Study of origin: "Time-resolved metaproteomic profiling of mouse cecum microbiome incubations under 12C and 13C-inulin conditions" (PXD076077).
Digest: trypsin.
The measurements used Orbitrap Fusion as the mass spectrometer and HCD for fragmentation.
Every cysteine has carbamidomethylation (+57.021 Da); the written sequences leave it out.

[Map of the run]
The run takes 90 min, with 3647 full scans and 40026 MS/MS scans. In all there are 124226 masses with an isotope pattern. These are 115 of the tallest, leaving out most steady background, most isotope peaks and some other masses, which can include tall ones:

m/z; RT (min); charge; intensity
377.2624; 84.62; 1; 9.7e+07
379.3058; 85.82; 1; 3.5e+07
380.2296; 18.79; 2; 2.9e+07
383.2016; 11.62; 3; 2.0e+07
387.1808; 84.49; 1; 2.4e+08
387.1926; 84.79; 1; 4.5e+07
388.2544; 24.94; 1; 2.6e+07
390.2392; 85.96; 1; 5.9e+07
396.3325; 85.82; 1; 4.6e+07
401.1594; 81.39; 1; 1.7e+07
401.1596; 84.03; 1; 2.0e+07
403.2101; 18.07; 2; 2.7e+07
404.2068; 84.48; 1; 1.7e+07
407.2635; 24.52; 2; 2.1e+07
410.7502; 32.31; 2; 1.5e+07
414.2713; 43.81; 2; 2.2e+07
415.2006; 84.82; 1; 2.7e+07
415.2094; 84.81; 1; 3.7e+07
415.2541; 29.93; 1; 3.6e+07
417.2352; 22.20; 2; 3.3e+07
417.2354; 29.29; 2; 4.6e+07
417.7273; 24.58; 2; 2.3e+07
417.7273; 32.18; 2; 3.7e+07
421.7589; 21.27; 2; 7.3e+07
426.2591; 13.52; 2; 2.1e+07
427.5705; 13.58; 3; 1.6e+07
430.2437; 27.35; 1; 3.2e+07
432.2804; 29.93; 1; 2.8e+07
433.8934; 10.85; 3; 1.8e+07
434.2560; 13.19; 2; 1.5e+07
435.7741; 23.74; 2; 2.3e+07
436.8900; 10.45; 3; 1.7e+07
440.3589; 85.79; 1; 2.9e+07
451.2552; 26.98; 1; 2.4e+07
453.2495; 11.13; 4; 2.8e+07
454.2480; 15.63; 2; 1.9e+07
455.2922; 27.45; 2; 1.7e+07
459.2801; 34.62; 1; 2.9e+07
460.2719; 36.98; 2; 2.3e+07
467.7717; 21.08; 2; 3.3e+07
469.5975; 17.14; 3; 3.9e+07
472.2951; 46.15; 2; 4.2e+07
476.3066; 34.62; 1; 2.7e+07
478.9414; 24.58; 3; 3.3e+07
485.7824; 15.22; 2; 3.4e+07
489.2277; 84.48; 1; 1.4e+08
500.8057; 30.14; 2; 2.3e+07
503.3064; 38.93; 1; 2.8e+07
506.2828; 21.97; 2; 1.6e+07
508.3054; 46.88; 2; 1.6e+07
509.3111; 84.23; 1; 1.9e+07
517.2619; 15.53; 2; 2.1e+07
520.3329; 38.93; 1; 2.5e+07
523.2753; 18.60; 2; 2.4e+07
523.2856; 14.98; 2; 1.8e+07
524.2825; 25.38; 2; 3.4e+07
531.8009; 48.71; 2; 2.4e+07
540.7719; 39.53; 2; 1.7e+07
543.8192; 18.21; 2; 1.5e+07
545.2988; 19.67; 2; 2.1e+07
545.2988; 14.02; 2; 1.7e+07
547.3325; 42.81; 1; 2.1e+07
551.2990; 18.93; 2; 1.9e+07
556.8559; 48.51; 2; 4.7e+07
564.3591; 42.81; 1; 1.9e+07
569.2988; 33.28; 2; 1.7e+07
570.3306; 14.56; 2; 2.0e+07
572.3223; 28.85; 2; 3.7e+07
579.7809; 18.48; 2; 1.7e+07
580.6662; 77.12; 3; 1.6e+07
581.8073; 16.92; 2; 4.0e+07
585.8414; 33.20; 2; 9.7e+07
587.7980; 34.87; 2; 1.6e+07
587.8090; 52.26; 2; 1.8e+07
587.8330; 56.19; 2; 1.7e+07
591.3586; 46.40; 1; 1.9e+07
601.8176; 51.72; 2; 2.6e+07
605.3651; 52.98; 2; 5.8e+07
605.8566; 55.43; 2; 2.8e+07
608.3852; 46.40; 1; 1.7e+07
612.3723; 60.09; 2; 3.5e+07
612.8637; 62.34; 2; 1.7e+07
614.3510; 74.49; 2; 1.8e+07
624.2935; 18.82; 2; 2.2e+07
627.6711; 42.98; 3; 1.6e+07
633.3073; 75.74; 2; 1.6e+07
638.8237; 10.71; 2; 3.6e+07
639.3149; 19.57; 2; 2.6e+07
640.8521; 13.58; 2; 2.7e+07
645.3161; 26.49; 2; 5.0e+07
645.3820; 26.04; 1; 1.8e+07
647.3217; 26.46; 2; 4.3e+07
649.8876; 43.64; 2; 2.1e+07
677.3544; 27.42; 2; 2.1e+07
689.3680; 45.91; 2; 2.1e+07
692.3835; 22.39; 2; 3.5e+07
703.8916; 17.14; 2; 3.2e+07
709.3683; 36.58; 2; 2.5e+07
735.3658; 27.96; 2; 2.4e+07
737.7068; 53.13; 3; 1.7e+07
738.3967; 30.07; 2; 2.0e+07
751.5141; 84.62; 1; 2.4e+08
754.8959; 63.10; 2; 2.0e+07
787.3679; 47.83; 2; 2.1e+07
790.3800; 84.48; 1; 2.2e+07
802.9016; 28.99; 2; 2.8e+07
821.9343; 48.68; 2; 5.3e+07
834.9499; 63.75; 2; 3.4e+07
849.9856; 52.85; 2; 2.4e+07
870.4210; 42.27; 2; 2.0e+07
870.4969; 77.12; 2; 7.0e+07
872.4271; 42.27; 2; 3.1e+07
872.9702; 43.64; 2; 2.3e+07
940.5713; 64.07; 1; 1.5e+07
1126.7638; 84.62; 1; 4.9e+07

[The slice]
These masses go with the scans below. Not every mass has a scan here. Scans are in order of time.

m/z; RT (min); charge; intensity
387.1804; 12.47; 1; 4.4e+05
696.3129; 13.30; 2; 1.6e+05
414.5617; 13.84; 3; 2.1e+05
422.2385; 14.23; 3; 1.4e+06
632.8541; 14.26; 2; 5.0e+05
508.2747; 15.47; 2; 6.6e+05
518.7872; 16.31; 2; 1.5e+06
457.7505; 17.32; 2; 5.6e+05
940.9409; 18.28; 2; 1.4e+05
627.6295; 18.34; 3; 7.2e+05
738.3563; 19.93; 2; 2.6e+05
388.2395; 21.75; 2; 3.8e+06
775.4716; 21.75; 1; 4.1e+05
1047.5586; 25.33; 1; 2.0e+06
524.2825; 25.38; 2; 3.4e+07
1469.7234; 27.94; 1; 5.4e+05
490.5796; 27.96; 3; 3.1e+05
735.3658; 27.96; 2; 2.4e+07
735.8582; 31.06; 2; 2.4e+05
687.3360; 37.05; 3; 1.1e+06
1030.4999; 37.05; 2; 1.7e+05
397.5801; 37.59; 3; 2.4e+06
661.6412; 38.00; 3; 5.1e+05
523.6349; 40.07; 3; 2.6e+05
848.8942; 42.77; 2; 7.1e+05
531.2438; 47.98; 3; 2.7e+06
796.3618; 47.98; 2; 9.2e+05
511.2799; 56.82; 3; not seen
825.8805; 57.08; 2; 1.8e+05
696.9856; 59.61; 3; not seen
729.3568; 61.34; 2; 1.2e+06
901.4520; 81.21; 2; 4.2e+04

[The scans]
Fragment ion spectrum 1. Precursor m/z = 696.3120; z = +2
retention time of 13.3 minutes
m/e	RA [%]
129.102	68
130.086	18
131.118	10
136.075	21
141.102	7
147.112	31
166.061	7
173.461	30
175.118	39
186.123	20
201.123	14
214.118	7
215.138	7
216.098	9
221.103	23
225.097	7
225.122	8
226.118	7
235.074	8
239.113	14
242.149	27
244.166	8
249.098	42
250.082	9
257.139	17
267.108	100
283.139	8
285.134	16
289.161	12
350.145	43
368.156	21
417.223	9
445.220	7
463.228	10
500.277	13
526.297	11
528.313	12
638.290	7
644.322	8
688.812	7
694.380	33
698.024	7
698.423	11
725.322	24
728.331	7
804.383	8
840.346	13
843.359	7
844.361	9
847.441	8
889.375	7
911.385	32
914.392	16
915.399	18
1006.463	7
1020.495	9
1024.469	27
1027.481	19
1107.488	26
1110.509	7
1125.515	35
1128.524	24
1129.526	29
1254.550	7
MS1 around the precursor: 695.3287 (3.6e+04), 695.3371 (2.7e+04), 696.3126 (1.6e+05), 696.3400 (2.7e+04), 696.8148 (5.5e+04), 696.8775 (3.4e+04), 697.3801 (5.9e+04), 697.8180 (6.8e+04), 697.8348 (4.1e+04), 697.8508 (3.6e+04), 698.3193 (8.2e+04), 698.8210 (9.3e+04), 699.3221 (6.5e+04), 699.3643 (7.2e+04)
Possible identities:
  EHTLADSAYNDR, probability 99%
Fragment assignments:
b2 267.108
b3-H2O 350.145
b2-H2O 249.098
y1 175.118
y10 1125.515
y8 911.385
y9 1024.469
y6 725.322
imm Y 136.075
b3 368.156
a2 239.113
y7 840.346
b4-H2O 463.228
internal-TL 215.138
y5 638.290
y9-H2O 1006.463

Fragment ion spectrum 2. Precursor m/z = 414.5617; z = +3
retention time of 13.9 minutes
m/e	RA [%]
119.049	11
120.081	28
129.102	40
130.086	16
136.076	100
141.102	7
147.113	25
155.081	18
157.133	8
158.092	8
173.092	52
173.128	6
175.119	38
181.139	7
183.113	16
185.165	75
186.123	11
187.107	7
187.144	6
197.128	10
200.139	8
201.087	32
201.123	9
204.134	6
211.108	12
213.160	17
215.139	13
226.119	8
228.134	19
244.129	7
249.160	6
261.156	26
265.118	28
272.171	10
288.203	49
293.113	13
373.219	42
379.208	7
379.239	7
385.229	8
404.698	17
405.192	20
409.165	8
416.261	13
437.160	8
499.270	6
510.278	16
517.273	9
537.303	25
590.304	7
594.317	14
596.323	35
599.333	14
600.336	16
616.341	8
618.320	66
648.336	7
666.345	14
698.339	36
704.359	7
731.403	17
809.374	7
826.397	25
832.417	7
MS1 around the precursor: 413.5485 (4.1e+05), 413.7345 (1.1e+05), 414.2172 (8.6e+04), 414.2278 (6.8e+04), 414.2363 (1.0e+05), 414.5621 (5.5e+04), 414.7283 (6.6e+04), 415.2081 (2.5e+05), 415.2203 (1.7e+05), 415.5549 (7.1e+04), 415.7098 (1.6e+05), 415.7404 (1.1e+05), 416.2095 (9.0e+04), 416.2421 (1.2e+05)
Possible identities: not identified

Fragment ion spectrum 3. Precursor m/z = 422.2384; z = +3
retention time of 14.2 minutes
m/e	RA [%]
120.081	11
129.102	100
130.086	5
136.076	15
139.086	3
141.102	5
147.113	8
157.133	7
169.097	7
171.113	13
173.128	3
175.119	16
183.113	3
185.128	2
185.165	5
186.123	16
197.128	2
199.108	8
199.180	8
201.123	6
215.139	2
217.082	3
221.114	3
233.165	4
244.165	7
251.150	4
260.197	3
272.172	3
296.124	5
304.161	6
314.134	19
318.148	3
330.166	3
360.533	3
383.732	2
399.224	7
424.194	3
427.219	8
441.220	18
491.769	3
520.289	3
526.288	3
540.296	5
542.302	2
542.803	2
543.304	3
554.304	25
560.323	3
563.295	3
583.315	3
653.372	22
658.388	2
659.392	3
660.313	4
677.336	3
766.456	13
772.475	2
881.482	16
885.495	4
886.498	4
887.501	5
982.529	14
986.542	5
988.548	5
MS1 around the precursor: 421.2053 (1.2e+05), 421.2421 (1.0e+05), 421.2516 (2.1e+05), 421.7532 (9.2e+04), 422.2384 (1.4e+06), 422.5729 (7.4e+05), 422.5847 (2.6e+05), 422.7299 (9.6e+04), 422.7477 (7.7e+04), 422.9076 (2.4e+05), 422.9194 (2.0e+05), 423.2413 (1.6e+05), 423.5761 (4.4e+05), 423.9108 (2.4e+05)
Possible identities:
  GKPTDIVLHER, probability 99%
Fragment assignments:
y4 554.304
y5 653.372
internal-PTD 314.134
y3 441.220
y1 175.119
y7 881.482
b2 186.123
y8 982.529
y6 766.456
internal-PTDI 427.219
b2-NH3 169.097
y2 304.161
internal-PTD-H2O 296.124
y9 2+ 540.296
y9 3+ 360.533
y3-NH3 424.194
y8 2+ 491.769
y3 2+ 221.114
internal-PTDIV 526.288
internal-TDI 330.166
y6 2+ 383.732

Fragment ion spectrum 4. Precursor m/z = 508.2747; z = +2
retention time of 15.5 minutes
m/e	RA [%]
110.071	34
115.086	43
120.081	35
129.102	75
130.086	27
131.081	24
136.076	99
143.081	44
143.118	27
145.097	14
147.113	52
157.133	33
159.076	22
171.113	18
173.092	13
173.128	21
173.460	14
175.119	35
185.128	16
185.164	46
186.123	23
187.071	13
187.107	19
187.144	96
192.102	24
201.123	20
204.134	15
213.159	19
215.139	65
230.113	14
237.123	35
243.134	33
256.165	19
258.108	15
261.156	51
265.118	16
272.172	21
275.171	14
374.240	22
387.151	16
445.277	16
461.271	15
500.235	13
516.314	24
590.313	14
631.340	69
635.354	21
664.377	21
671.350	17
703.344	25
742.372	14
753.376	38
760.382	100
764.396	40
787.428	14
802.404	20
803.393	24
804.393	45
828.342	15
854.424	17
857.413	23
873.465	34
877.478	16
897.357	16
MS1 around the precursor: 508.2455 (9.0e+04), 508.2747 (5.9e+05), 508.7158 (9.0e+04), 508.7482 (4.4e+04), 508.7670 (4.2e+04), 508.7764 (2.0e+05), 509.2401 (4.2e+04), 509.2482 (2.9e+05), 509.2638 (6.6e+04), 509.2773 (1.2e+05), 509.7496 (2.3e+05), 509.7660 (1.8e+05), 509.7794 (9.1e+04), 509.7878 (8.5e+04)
Possible identities:
  AAIEDAAINK, probability 99%
Fragment assignments:
y7 760.382
y1-H2O 129.102
y6 631.340
y1 147.113
y2 261.156
b2 143.081
a2 115.086
y8 873.465
y1-NH3 130.086
y5 516.314
y3 374.240
b3 256.165
internal-EDAA 387.151
y4 445.277
internal-DAA 258.108
y7-H2O 742.372
b5 500.235

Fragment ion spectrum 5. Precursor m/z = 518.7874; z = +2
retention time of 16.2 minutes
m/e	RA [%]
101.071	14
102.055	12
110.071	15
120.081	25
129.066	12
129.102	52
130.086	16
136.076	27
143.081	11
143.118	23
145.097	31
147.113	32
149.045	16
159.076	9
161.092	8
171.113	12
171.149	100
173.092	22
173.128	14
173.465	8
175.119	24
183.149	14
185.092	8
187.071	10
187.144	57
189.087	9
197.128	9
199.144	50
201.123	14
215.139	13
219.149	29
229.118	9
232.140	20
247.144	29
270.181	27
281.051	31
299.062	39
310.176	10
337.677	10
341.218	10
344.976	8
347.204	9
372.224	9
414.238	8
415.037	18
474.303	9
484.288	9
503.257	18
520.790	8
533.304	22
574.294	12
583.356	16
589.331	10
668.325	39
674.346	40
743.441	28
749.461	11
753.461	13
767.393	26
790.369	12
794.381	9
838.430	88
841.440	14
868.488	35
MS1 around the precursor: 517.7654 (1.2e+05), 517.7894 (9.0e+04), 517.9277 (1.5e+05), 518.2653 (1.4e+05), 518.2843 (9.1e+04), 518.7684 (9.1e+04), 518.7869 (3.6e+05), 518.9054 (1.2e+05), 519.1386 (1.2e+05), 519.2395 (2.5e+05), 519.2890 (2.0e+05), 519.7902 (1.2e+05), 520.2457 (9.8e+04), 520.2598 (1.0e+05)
Possible identities:
  VVAVGTEAYK, probability 99%
Fragment assignments:
a2 171.149
y8 838.430
y1-H2O 129.102
b2 199.144
y6 668.325
y1 147.113
imm Y 136.076
b3 270.181
y7 767.393
y1-NH3 130.086
imm E 102.055
y2 310.176

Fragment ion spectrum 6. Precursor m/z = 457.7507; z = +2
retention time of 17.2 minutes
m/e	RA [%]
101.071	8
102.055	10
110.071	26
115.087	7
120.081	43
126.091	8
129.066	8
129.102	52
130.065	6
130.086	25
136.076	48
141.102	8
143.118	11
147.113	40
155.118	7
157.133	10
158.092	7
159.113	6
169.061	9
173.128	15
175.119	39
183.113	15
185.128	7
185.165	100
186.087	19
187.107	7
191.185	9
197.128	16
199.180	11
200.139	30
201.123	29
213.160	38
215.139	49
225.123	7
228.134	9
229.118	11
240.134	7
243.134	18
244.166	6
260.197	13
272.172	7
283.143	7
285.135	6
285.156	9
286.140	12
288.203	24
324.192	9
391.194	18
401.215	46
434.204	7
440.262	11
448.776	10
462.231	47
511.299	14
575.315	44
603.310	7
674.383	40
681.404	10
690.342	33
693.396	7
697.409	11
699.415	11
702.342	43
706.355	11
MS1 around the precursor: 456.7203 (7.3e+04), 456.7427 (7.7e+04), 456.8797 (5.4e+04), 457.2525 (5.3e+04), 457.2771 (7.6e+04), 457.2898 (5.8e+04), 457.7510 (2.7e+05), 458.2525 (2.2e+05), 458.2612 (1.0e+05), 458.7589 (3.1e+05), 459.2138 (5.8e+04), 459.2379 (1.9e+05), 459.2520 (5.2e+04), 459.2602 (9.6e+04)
Possible identities:
  VLSVDPER, probability 70%
Fragment assignments:
a2 185.165
y3 401.215
y6 702.342
y1 175.119
b2 213.160
imm E 102.055
y1-NH3 158.092

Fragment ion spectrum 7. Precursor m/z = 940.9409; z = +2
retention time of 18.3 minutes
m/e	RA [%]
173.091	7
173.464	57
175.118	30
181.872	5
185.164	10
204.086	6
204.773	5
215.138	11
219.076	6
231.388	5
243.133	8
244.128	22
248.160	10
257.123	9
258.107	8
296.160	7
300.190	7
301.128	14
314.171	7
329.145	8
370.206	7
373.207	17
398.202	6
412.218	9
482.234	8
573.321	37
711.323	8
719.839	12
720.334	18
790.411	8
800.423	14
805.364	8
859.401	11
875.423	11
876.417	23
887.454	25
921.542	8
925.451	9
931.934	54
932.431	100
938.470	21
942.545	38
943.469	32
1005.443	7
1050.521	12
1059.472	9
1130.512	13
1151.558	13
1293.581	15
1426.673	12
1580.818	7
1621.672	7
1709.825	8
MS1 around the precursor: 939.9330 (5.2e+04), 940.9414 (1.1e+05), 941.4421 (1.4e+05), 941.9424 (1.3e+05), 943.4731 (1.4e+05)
Possible identities:
  ELAEQYAAETSDQNRR, probability 99%
Fragment assignments:
precursor-NH3 2+ 932.431
precursor-H2O 2+ 931.934
y4 573.321
y1 175.118
b8 876.417
y11-NH3 1293.581
y10-NH3 1130.512
y12 2+ 719.839
y7-NH3 859.401
a2 215.138
y9-NH3 1059.472
internal-EQ 258.107
y12-NH3 2+ 711.323
b7 805.364
b2 243.133
internal-AEQ 329.145
b9 1005.443
b3 314.171
b3-H2O 296.160

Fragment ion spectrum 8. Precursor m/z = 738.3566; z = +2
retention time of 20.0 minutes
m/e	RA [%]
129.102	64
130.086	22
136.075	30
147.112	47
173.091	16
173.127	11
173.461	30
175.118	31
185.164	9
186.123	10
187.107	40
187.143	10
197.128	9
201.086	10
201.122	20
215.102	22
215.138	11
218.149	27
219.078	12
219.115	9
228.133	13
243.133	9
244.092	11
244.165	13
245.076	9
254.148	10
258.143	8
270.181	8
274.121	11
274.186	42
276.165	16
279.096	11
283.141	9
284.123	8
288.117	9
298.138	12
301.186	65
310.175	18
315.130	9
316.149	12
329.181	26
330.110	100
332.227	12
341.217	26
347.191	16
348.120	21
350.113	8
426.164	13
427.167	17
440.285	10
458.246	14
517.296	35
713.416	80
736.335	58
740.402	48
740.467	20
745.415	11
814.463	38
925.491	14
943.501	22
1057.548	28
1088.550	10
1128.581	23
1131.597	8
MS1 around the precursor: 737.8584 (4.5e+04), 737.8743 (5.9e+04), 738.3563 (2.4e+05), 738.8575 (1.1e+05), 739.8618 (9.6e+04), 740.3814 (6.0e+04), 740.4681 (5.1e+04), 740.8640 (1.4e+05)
Possible identities:
  EAM[Oxidation]ANETPVGLEAK, probability 99%
Fragment assignments:
b3-H2O 330.110
y7 713.416
y1-H2O 129.102
y1 147.112
y8 814.463
y5 517.296
y10 1057.548
y2 218.149
y3-H2O 329.181
y11 1128.581
y9 943.501
y1-NH3 130.086
b3 348.120
y2-NH3 201.122
y3 347.191
a2 173.091
y9-H2O 925.491
internal-PVG 254.148
b2 201.086
internal-ANE 315.130
b3-CH4SO 284.123
internal-VGL 270.181

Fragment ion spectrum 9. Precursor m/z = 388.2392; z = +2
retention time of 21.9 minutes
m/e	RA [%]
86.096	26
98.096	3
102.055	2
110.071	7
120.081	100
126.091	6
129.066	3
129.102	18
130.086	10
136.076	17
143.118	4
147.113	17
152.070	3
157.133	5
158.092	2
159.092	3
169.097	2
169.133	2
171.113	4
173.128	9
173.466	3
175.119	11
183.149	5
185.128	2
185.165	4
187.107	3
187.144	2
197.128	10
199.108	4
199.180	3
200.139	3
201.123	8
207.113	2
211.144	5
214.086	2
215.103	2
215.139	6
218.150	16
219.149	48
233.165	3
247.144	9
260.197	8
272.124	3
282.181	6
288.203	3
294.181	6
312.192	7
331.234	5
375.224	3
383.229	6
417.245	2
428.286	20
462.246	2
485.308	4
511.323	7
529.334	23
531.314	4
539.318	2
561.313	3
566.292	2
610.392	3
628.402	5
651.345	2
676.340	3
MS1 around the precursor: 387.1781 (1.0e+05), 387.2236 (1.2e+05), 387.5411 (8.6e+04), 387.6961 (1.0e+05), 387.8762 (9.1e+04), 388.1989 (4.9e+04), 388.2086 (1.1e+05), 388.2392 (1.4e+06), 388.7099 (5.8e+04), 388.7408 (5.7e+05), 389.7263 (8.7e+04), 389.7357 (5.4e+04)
Possible identities:
  FVTPALK, probability 95%
Fragment assignments:
imm F 120.081
a2 219.149
imm L/I 86.096
y5 529.334
y4 428.286
y1-H2O 129.102
y1 147.113
y1-NH3 130.086
b2 247.144
internal-VT-CO 173.128
y2 260.197
internal-VT 201.123
y5-H2O 511.323
internal-PAL 282.181
internal-TPAL 383.229
y3 331.234
y6 628.402
internal-AL-CO 157.133
internal-TP 199.108
internal-TP-CO 171.113
y6-H2O 610.392
internal-AL 185.128
internal-PA 169.097

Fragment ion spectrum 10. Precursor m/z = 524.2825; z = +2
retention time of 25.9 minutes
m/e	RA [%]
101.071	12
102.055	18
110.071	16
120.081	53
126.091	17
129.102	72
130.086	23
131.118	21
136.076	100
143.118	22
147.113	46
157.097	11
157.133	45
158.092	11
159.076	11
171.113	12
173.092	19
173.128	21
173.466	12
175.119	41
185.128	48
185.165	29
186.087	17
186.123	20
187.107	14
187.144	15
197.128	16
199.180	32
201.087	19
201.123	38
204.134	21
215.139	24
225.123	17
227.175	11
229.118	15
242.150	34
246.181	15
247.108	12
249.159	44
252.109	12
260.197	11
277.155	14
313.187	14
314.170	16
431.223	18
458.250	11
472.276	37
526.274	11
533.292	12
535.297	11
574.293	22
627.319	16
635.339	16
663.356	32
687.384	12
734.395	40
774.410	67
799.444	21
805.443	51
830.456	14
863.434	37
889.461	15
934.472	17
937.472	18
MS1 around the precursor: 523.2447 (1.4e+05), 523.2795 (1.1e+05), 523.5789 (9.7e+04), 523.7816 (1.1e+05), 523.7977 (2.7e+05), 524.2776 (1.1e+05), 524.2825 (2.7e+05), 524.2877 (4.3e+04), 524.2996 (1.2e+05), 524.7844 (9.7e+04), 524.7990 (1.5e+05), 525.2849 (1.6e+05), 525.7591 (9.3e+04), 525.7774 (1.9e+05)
Possible identities:
  LAEAGANVFR, probability 99%
Fragment assignments:
imm F 120.081
b2 185.128
a2 157.133
y1 175.119
y7 734.395
y8 863.434
y6 663.356
imm E 102.055
y9 934.472
b3 314.170
y4 535.297
y1-NH3 158.092

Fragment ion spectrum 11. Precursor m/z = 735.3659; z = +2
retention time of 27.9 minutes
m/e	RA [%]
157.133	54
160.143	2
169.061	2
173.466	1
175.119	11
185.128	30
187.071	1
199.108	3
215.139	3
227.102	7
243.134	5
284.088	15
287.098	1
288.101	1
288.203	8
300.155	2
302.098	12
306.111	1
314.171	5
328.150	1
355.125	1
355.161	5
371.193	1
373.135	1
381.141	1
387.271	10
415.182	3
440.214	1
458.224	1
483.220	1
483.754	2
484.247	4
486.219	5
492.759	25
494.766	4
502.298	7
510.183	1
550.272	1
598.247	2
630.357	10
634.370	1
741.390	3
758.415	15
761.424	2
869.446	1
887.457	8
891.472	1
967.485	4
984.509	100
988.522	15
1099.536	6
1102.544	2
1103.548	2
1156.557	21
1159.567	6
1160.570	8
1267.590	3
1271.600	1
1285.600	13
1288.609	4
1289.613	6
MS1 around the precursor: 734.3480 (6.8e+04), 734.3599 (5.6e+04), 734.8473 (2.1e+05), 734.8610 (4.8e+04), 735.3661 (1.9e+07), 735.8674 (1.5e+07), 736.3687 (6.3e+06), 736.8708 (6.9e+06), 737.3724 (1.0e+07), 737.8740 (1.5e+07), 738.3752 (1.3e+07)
Possible identities:
  ALEGDPEQQDVIR, probability 99%
Fragment assignments:
y8 984.509
a2 157.133
b2 185.128
y8 2+ 492.759
y10 1156.557
y6 758.415
internal-EGD-H2O 284.088
y11 1285.600
internal-EGD 302.098
y1 175.119
y5 630.357
y3 387.271
y7 887.457
y2 288.203
internal-PE 227.102
y4 502.298
y9 1099.536
b3 314.171
b5 486.219
internal-LE 243.134
internal-PEQ 355.161
y8-NH3 2+ 484.247
y8-NH3 967.485
internal-LEGD 415.182
y6-NH3 741.390
internal-PE-CO 199.108
y11-H2O 1267.590
internal-LE-CO 215.139
internal-EG-H2O 169.061
internal-PEQQD 598.247
y8-H2O 2+ 483.754
internal-LEG 300.155
b4 371.193
y7-H2O 869.446
internal-PEQQ 483.220
internal-EG 187.071
a5 458.224
y9 2+ 550.272

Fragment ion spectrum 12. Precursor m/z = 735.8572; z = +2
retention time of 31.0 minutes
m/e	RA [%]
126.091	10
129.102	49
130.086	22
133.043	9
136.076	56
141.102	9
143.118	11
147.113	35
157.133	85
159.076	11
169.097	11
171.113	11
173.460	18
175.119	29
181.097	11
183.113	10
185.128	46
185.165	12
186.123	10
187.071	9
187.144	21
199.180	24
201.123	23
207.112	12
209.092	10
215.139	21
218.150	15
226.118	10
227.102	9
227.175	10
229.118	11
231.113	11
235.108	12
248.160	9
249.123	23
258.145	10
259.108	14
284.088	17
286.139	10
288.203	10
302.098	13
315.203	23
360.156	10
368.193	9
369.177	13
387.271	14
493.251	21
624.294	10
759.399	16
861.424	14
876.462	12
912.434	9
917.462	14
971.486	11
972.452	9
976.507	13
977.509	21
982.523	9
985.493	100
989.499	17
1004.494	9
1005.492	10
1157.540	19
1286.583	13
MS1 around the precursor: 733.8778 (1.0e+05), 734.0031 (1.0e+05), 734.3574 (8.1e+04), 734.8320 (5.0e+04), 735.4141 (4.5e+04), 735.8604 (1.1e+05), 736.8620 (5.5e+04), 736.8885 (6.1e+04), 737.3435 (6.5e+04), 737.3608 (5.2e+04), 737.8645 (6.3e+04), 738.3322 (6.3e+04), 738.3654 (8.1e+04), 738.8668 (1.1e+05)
Possible identities:
  ALEGDPEQQ[Deamidated]DVIR, probability 50%
  ALEGDPEQ[Deamidated]QDVIR, probability 50%
Fragment assignments under the best match:
y8 985.493
a2 157.133
b2 185.128
y1 175.119
y8 2+ 493.251
y10 1157.540
internal-EGD-H2O 284.088
y6 759.399
y3 387.271
internal-EGD 302.098
y11 1286.583
y2 288.203

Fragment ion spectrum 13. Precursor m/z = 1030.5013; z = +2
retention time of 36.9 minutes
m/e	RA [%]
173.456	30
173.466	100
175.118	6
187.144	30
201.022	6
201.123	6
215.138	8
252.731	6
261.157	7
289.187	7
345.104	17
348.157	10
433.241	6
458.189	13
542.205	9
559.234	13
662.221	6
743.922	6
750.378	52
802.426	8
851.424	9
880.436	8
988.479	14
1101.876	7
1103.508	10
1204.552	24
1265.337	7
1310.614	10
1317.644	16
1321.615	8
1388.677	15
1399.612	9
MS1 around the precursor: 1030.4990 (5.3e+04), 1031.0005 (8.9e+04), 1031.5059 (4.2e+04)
Possible identities:
  TIDNDLALTDHTPGYGSAAK, probability 99%
Fragment assignments:
y8 750.378
a2 187.144
y12 1204.552
internal-DND 345.104
y13 1317.644
y14 1388.677
y10 988.479
internal-IDND 458.189
b5 559.234
b12 1310.614
y11 1103.508
y9 851.424
b5-NH3 542.205
b2 215.138
y3 289.187
y2-NH3 201.123
y5 433.241

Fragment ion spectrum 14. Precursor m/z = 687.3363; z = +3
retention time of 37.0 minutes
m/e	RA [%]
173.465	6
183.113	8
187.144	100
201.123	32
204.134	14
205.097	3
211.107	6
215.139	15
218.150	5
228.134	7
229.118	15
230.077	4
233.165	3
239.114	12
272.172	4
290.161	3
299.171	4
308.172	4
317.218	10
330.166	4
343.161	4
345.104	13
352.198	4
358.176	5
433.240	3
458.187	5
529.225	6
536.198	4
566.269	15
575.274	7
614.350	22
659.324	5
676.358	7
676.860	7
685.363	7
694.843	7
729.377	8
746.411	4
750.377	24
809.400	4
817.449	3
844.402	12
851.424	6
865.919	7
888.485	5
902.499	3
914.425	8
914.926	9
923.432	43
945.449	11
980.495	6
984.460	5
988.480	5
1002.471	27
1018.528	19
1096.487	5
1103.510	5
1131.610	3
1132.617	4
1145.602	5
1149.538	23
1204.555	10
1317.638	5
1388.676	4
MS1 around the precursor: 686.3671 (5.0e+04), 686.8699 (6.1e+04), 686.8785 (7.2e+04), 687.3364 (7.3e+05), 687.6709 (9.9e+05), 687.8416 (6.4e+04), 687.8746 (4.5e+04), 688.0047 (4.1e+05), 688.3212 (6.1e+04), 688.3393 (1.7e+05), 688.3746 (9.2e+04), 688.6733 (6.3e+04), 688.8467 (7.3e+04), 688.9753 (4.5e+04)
Same neutral mass as scan 13, in a different charge state and at about the same time. The peaks in common include scan 13's y5, y8, y9, y10, y11, y12, y13 and y14.
Possible identities:
  TIDNDLALTDHTPGYGSAAK, probability 99%
Fragment assignments:
a2 187.144
y18 2+ 923.432
y2-NH3 201.123
y8 750.377
b2 215.139
internal-ID 229.118
internal-DND 345.104
internal-HT 239.114
y12 1204.555
y18-NH3 2+ 914.926
y18-H2O 2+ 914.425
y17 2+ 865.919
y14 2+ 694.843
y9 851.424
y13 1317.638
y2 218.150
internal-IDND 458.187
y13 2+ 659.324
y10 988.480
y11 1103.510
y14 1388.676
internal-DN 230.077
internal-IDN 343.161
b3 330.166
y5 433.240

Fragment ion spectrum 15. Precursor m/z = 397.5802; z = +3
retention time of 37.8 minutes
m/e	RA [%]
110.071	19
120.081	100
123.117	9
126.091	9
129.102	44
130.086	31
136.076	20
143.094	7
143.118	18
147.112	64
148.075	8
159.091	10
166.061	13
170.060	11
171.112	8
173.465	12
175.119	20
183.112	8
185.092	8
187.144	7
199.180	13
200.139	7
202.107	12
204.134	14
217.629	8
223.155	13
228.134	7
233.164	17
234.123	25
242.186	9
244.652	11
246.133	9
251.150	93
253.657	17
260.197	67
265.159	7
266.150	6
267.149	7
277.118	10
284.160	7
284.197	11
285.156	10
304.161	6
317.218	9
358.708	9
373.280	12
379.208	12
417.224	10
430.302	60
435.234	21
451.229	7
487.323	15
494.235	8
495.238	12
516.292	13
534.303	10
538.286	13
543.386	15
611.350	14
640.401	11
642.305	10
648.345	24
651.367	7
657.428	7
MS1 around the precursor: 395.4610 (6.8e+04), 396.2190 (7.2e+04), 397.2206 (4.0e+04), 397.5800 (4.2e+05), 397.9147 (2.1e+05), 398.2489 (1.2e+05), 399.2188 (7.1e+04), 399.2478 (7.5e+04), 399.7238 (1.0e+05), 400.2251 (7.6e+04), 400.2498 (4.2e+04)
Possible identities:
  LHPSVNLGIIK, probability 50%
  LHPSVNIGIIK, probability 50%
Fragment assignments under the best match:
b2 251.150
y2 260.197
y1 147.112
y4 430.302
y1-H2O 129.102
y1-NH3 130.086
b6 648.345
b4 435.234
imm H 110.071
internal-LG-CO 143.118
y5 543.386
b5-H2O 516.292
a2 223.155
y3 373.280
internal-LGI 284.197
y6-NH3 640.401
b4-H2O 417.224
b5 534.303
internal-NLG 285.156
y2-H2O 242.186
internal-PS 185.092
internal-LG 171.112
y3 2+ 187.144
internal-NL 228.134
internal-NL-CO 200.139
y6 657.428
internal-PSV 284.160
internal-PSV-H2O 266.150

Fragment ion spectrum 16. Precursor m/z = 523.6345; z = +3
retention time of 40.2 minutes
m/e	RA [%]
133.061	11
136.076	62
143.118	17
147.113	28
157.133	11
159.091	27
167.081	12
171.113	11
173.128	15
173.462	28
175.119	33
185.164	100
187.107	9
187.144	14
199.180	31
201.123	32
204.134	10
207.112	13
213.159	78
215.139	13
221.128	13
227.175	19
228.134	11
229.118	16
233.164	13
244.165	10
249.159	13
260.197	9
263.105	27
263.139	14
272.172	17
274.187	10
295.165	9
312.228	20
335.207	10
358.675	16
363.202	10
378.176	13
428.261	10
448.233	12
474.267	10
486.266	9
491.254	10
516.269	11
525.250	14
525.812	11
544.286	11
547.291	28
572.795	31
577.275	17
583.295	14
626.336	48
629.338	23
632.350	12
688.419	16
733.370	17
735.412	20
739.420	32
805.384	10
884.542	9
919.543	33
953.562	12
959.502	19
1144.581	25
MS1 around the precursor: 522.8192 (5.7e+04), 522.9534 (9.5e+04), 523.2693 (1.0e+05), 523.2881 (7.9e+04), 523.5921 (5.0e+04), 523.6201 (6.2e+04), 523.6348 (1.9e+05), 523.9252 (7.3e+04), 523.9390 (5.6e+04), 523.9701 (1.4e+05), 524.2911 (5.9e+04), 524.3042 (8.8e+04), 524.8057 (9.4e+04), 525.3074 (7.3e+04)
Possible identities:
  VLVIGGAGYIGSHAVR, probability 99%
Fragment assignments:
a2 185.164
b2 213.159
imm Y 136.076
y6 626.336
y1 175.119
y7 739.420
y12 2+ 572.795
y12 1144.581
y13 2+ 629.338
y15 2+ 735.412
b3 312.228
y9 959.502
internal-IG-CO 143.118
internal-IG 171.113
internal-IGG 228.134
y11 2+ 544.286
y2 274.187

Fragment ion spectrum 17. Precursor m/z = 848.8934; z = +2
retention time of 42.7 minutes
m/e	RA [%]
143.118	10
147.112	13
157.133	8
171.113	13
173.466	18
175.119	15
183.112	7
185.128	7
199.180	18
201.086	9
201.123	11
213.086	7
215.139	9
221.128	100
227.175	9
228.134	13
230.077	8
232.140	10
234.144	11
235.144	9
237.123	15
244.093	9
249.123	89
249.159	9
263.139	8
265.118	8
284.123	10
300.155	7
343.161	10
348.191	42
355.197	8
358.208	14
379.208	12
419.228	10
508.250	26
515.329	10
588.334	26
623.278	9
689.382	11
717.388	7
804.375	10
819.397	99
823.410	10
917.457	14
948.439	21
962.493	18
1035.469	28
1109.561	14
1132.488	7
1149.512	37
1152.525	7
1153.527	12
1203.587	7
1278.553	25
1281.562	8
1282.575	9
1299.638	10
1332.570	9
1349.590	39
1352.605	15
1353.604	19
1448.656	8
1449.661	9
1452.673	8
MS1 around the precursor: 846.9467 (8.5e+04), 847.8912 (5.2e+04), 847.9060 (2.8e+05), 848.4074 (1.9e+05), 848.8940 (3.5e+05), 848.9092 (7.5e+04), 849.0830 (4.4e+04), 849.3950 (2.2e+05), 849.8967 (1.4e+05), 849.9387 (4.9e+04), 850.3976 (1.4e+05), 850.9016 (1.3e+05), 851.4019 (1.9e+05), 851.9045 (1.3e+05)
Possible identities:
  TFVAENSEPVDEFGR, probability 99%
Fragment assignments:
a2 221.128
y7 819.397
b2 249.123
b3 348.191
y12 1349.590
y10 1149.512
y9 1035.469
y4 508.250
y11 1278.553
y8 948.439
y1 175.119
internal-VA 171.113
y3 379.208
internal-VA-CO 143.118
b4 419.228
y2 232.140
y12-NH3 1332.570
y5 623.278
internal-EN 244.093
y13 isotope 1449.661
internal-AE 201.086
y13 1448.656
internal-VAE 300.155
y10-NH3 1132.488

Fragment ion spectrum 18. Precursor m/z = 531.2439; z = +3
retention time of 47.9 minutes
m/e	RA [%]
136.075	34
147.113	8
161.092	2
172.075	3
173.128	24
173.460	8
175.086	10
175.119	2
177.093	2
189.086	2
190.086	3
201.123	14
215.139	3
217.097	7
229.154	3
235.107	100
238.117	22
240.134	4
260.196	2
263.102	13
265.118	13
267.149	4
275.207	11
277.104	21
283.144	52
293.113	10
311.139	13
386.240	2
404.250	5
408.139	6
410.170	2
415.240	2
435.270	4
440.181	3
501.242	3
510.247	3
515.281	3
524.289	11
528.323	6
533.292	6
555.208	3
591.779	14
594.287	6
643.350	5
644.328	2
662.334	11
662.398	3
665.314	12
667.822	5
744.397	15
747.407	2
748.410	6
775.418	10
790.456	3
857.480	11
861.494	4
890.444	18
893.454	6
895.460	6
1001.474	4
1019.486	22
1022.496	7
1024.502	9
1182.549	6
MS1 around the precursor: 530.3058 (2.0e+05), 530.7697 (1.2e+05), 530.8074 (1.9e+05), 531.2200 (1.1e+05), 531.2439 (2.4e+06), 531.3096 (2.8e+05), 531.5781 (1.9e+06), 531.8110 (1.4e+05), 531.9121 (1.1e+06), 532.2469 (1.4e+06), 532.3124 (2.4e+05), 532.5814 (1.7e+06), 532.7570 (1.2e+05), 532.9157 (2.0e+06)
Possible identities:
  DFFYEDLEEEKK, probability 99%
Fragment assignments:
a2 235.107
internal-FY-CO 283.144
imm Y 136.075
y8 1019.486
y7 890.444
y9 2+ 591.779
internal-YE-CO 265.118
b2 263.102
internal-FY 311.139
y10 2+ 665.314
y2 275.207
y5 662.334
y6 775.418
internal-YE 293.113
y1 147.113
y4 533.292
y9 1182.549
internal-YED 408.139
y3 404.250
y8-H2O 1001.474
y4 2+ 267.149
y8-H2O 2+ 501.242
y8 2+ 510.247
y4-H2O 515.281
internal-FYE 440.181
internal-FYED 555.208
b3 410.170
y3-H2O 386.240
y5-H2O 644.328

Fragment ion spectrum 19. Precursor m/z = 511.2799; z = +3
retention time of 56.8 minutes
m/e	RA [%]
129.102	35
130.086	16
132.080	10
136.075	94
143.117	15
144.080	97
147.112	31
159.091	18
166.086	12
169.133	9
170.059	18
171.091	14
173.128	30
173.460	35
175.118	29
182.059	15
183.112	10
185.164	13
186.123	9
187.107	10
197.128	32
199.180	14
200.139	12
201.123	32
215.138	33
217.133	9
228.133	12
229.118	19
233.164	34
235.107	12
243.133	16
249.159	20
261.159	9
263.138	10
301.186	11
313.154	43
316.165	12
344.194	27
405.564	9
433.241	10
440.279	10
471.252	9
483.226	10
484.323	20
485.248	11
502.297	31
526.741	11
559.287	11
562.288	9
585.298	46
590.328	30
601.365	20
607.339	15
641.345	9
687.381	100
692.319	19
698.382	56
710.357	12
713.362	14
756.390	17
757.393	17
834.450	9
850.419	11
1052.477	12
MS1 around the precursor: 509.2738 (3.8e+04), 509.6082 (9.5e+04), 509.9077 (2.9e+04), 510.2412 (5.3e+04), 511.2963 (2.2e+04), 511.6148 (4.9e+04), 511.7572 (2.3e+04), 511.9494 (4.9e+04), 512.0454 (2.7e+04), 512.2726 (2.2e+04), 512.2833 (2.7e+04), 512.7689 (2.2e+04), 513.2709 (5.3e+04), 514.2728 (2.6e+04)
Possible identities:
  KN[Deamidated]GGLNIFPPFAQK, probability 85%
Fragment assignments:
y6 687.381
b7 698.382
b6 585.298
y1-H2O 129.102
y1 147.112
y5 590.328
y6 2+ 344.194
y1-NH3 130.086
internal-PFA 316.165
internal-GGL 228.133
y7 834.450
b5 471.252

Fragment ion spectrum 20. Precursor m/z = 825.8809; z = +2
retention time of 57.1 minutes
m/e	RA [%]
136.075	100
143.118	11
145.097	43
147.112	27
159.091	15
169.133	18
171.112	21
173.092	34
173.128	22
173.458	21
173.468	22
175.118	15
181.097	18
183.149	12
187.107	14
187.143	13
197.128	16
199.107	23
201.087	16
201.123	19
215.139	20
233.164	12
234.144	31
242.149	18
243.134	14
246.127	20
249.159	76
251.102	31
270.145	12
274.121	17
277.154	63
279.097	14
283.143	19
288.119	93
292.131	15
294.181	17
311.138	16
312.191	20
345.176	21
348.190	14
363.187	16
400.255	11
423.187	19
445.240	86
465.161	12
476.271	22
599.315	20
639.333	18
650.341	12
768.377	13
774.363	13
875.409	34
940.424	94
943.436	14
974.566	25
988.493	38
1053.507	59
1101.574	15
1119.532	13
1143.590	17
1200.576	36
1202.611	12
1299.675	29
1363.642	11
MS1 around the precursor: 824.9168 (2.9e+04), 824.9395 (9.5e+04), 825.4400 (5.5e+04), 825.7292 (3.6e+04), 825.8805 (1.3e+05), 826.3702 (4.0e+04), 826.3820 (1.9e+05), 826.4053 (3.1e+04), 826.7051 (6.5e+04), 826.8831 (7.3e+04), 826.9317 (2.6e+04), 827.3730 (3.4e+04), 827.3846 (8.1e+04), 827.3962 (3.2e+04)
Possible identities:
  TADYFIGDEYLESK, probability 99%
Fragment assignments:
imm Y 136.075
y8 940.424
b3 288.119
y9 1053.507
a2 145.097
y10 1200.576
b2 173.092
y2 234.144
y1 147.112
y4 476.271
y3-H2O 345.176
y5 639.333
y3 363.187
y6 768.377
internal-GDEY 465.161
y11 1363.642

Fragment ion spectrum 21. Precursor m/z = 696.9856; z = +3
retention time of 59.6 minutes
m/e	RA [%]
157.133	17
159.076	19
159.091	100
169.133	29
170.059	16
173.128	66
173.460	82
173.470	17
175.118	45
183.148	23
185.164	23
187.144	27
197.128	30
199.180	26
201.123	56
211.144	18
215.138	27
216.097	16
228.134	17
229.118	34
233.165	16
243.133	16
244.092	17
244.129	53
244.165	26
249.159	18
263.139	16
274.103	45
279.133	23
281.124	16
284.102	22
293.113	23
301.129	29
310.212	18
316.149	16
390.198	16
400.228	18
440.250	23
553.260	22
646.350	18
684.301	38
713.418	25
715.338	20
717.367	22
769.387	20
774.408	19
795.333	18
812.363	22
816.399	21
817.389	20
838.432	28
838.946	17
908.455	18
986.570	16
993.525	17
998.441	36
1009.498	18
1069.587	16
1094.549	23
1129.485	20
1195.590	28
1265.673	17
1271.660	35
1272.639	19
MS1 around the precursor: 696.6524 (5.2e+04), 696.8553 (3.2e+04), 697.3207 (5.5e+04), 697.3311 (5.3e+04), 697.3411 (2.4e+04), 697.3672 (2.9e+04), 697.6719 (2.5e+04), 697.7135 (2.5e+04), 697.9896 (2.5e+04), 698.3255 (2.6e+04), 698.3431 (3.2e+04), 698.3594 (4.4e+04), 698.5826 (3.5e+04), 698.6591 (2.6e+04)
Possible identities:
  AAPVGCTSTIMWQMYNEK picked at isotope +2, probability 90%
Fragment assignments:
imm W 159.091
y5 684.301
y7 998.441
y6 812.363
y4 553.260
y8 1129.485
y6-NH3 795.333
y3 390.198

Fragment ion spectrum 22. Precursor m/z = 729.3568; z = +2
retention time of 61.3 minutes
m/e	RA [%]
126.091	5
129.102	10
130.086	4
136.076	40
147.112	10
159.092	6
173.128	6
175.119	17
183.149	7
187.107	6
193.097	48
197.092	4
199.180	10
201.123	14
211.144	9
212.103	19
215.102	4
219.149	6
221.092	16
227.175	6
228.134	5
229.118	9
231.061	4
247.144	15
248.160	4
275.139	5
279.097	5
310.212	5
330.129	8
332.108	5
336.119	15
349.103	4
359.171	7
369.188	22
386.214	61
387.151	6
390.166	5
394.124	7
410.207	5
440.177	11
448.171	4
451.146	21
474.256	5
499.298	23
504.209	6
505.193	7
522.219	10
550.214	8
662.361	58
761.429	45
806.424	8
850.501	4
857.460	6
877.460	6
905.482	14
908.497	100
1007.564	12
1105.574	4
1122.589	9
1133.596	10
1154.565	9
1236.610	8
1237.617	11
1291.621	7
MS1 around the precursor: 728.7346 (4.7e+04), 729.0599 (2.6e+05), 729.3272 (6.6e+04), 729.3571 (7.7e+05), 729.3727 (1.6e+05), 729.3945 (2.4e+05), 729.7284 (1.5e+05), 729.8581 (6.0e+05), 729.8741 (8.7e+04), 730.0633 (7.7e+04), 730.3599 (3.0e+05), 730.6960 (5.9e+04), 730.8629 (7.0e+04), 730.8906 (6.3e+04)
Possible identities: no confident match

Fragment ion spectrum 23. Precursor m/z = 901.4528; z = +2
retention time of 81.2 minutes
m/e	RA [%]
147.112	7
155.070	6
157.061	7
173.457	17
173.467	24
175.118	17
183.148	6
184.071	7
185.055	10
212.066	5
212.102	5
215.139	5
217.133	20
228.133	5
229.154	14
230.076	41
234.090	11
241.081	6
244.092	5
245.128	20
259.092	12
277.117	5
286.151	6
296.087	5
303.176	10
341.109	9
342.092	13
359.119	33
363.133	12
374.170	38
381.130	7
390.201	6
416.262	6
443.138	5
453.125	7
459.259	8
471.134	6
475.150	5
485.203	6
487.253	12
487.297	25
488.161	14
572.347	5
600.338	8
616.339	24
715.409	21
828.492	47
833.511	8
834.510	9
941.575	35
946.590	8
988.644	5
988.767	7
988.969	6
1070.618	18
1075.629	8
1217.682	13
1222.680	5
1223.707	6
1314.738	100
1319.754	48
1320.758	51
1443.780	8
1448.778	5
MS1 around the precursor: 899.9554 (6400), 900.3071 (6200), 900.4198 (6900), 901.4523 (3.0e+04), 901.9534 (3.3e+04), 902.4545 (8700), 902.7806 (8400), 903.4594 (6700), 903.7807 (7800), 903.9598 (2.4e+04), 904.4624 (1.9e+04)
Possible identities:
  NN[Deamidated]EEPFEILVEAIQR, probability 80%
  N[Deamidated]NEEPFEILVEAIQR, probability 15%
Fragment assignments under the best match:
y11 1314.738
y7 828.492
b2 230.076
internal-EPF 374.170
y8 941.575
b3 359.119
y4 487.297
y5 616.339
y6 715.409
internal-PF 245.128
internal-PF-CO 217.133
y9 1070.618
y1 175.118
b4 488.161
y10 1217.682
b3-NH3 342.092
internal-PFEI 487.253
internal-EE 259.092
y2 303.176
b3-H2O 341.109
y12 1443.780
y10-H2O 2+ 600.338
y3 416.262
b4-NH3 471.134
internal-FEI 390.201
y2-NH3 286.151
internal-EE-H2O 241.081
internal-FE 277.117
b2-H2O 212.066

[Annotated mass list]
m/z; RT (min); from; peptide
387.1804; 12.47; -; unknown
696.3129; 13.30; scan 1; EHTLADSAYNDR
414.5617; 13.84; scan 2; unknown
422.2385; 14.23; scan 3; GKPTDIVLHER
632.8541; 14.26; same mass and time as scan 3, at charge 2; GKPTDIVLHER
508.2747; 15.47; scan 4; AAIEDAAINK
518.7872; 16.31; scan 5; VVAVGTEAYK
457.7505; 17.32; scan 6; VLSVDPER (uncertain)
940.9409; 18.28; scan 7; ELAEQYAAETSDQNRR
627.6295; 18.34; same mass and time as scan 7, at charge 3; ELAEQYAAETSDQNRR
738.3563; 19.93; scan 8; EAM[Oxidation]ANETPVGLEAK
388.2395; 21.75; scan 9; FVTPALK
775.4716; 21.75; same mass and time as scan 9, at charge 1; FVTPALK
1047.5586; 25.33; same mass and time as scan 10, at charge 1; LAEAGANVFR
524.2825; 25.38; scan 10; LAEAGANVFR
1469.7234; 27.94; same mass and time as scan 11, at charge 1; ALEGDPEQQDVIR
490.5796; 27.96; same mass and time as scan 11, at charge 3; ALEGDPEQQDVIR
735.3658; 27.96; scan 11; ALEGDPEQQDVIR
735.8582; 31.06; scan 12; ALEGDPEQQ[Deamidated]DVIR (site uncertain)
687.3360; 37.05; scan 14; TIDNDLALTDHTPGYGSAAK
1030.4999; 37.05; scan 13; TIDNDLALTDHTPGYGSAAK
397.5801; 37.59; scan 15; LHPSVNLGIIK (I or L uncertain)
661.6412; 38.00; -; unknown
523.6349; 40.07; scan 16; VLVIGGAGYIGSHAVR
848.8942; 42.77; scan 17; TFVAENSEPVDEFGR
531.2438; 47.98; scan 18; DFFYEDLEEEKK
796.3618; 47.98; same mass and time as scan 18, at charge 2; DFFYEDLEEEKK
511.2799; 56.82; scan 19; KN[Deamidated]GGLNIFPPFAQK
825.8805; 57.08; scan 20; TADYFIGDEYLESK
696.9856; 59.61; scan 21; AAPVGCTSTIMWQMYNEK picked at isotope +2
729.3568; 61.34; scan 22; unknown
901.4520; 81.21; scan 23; NN[Deamidated]EEPFEILVEAIQR (site uncertain)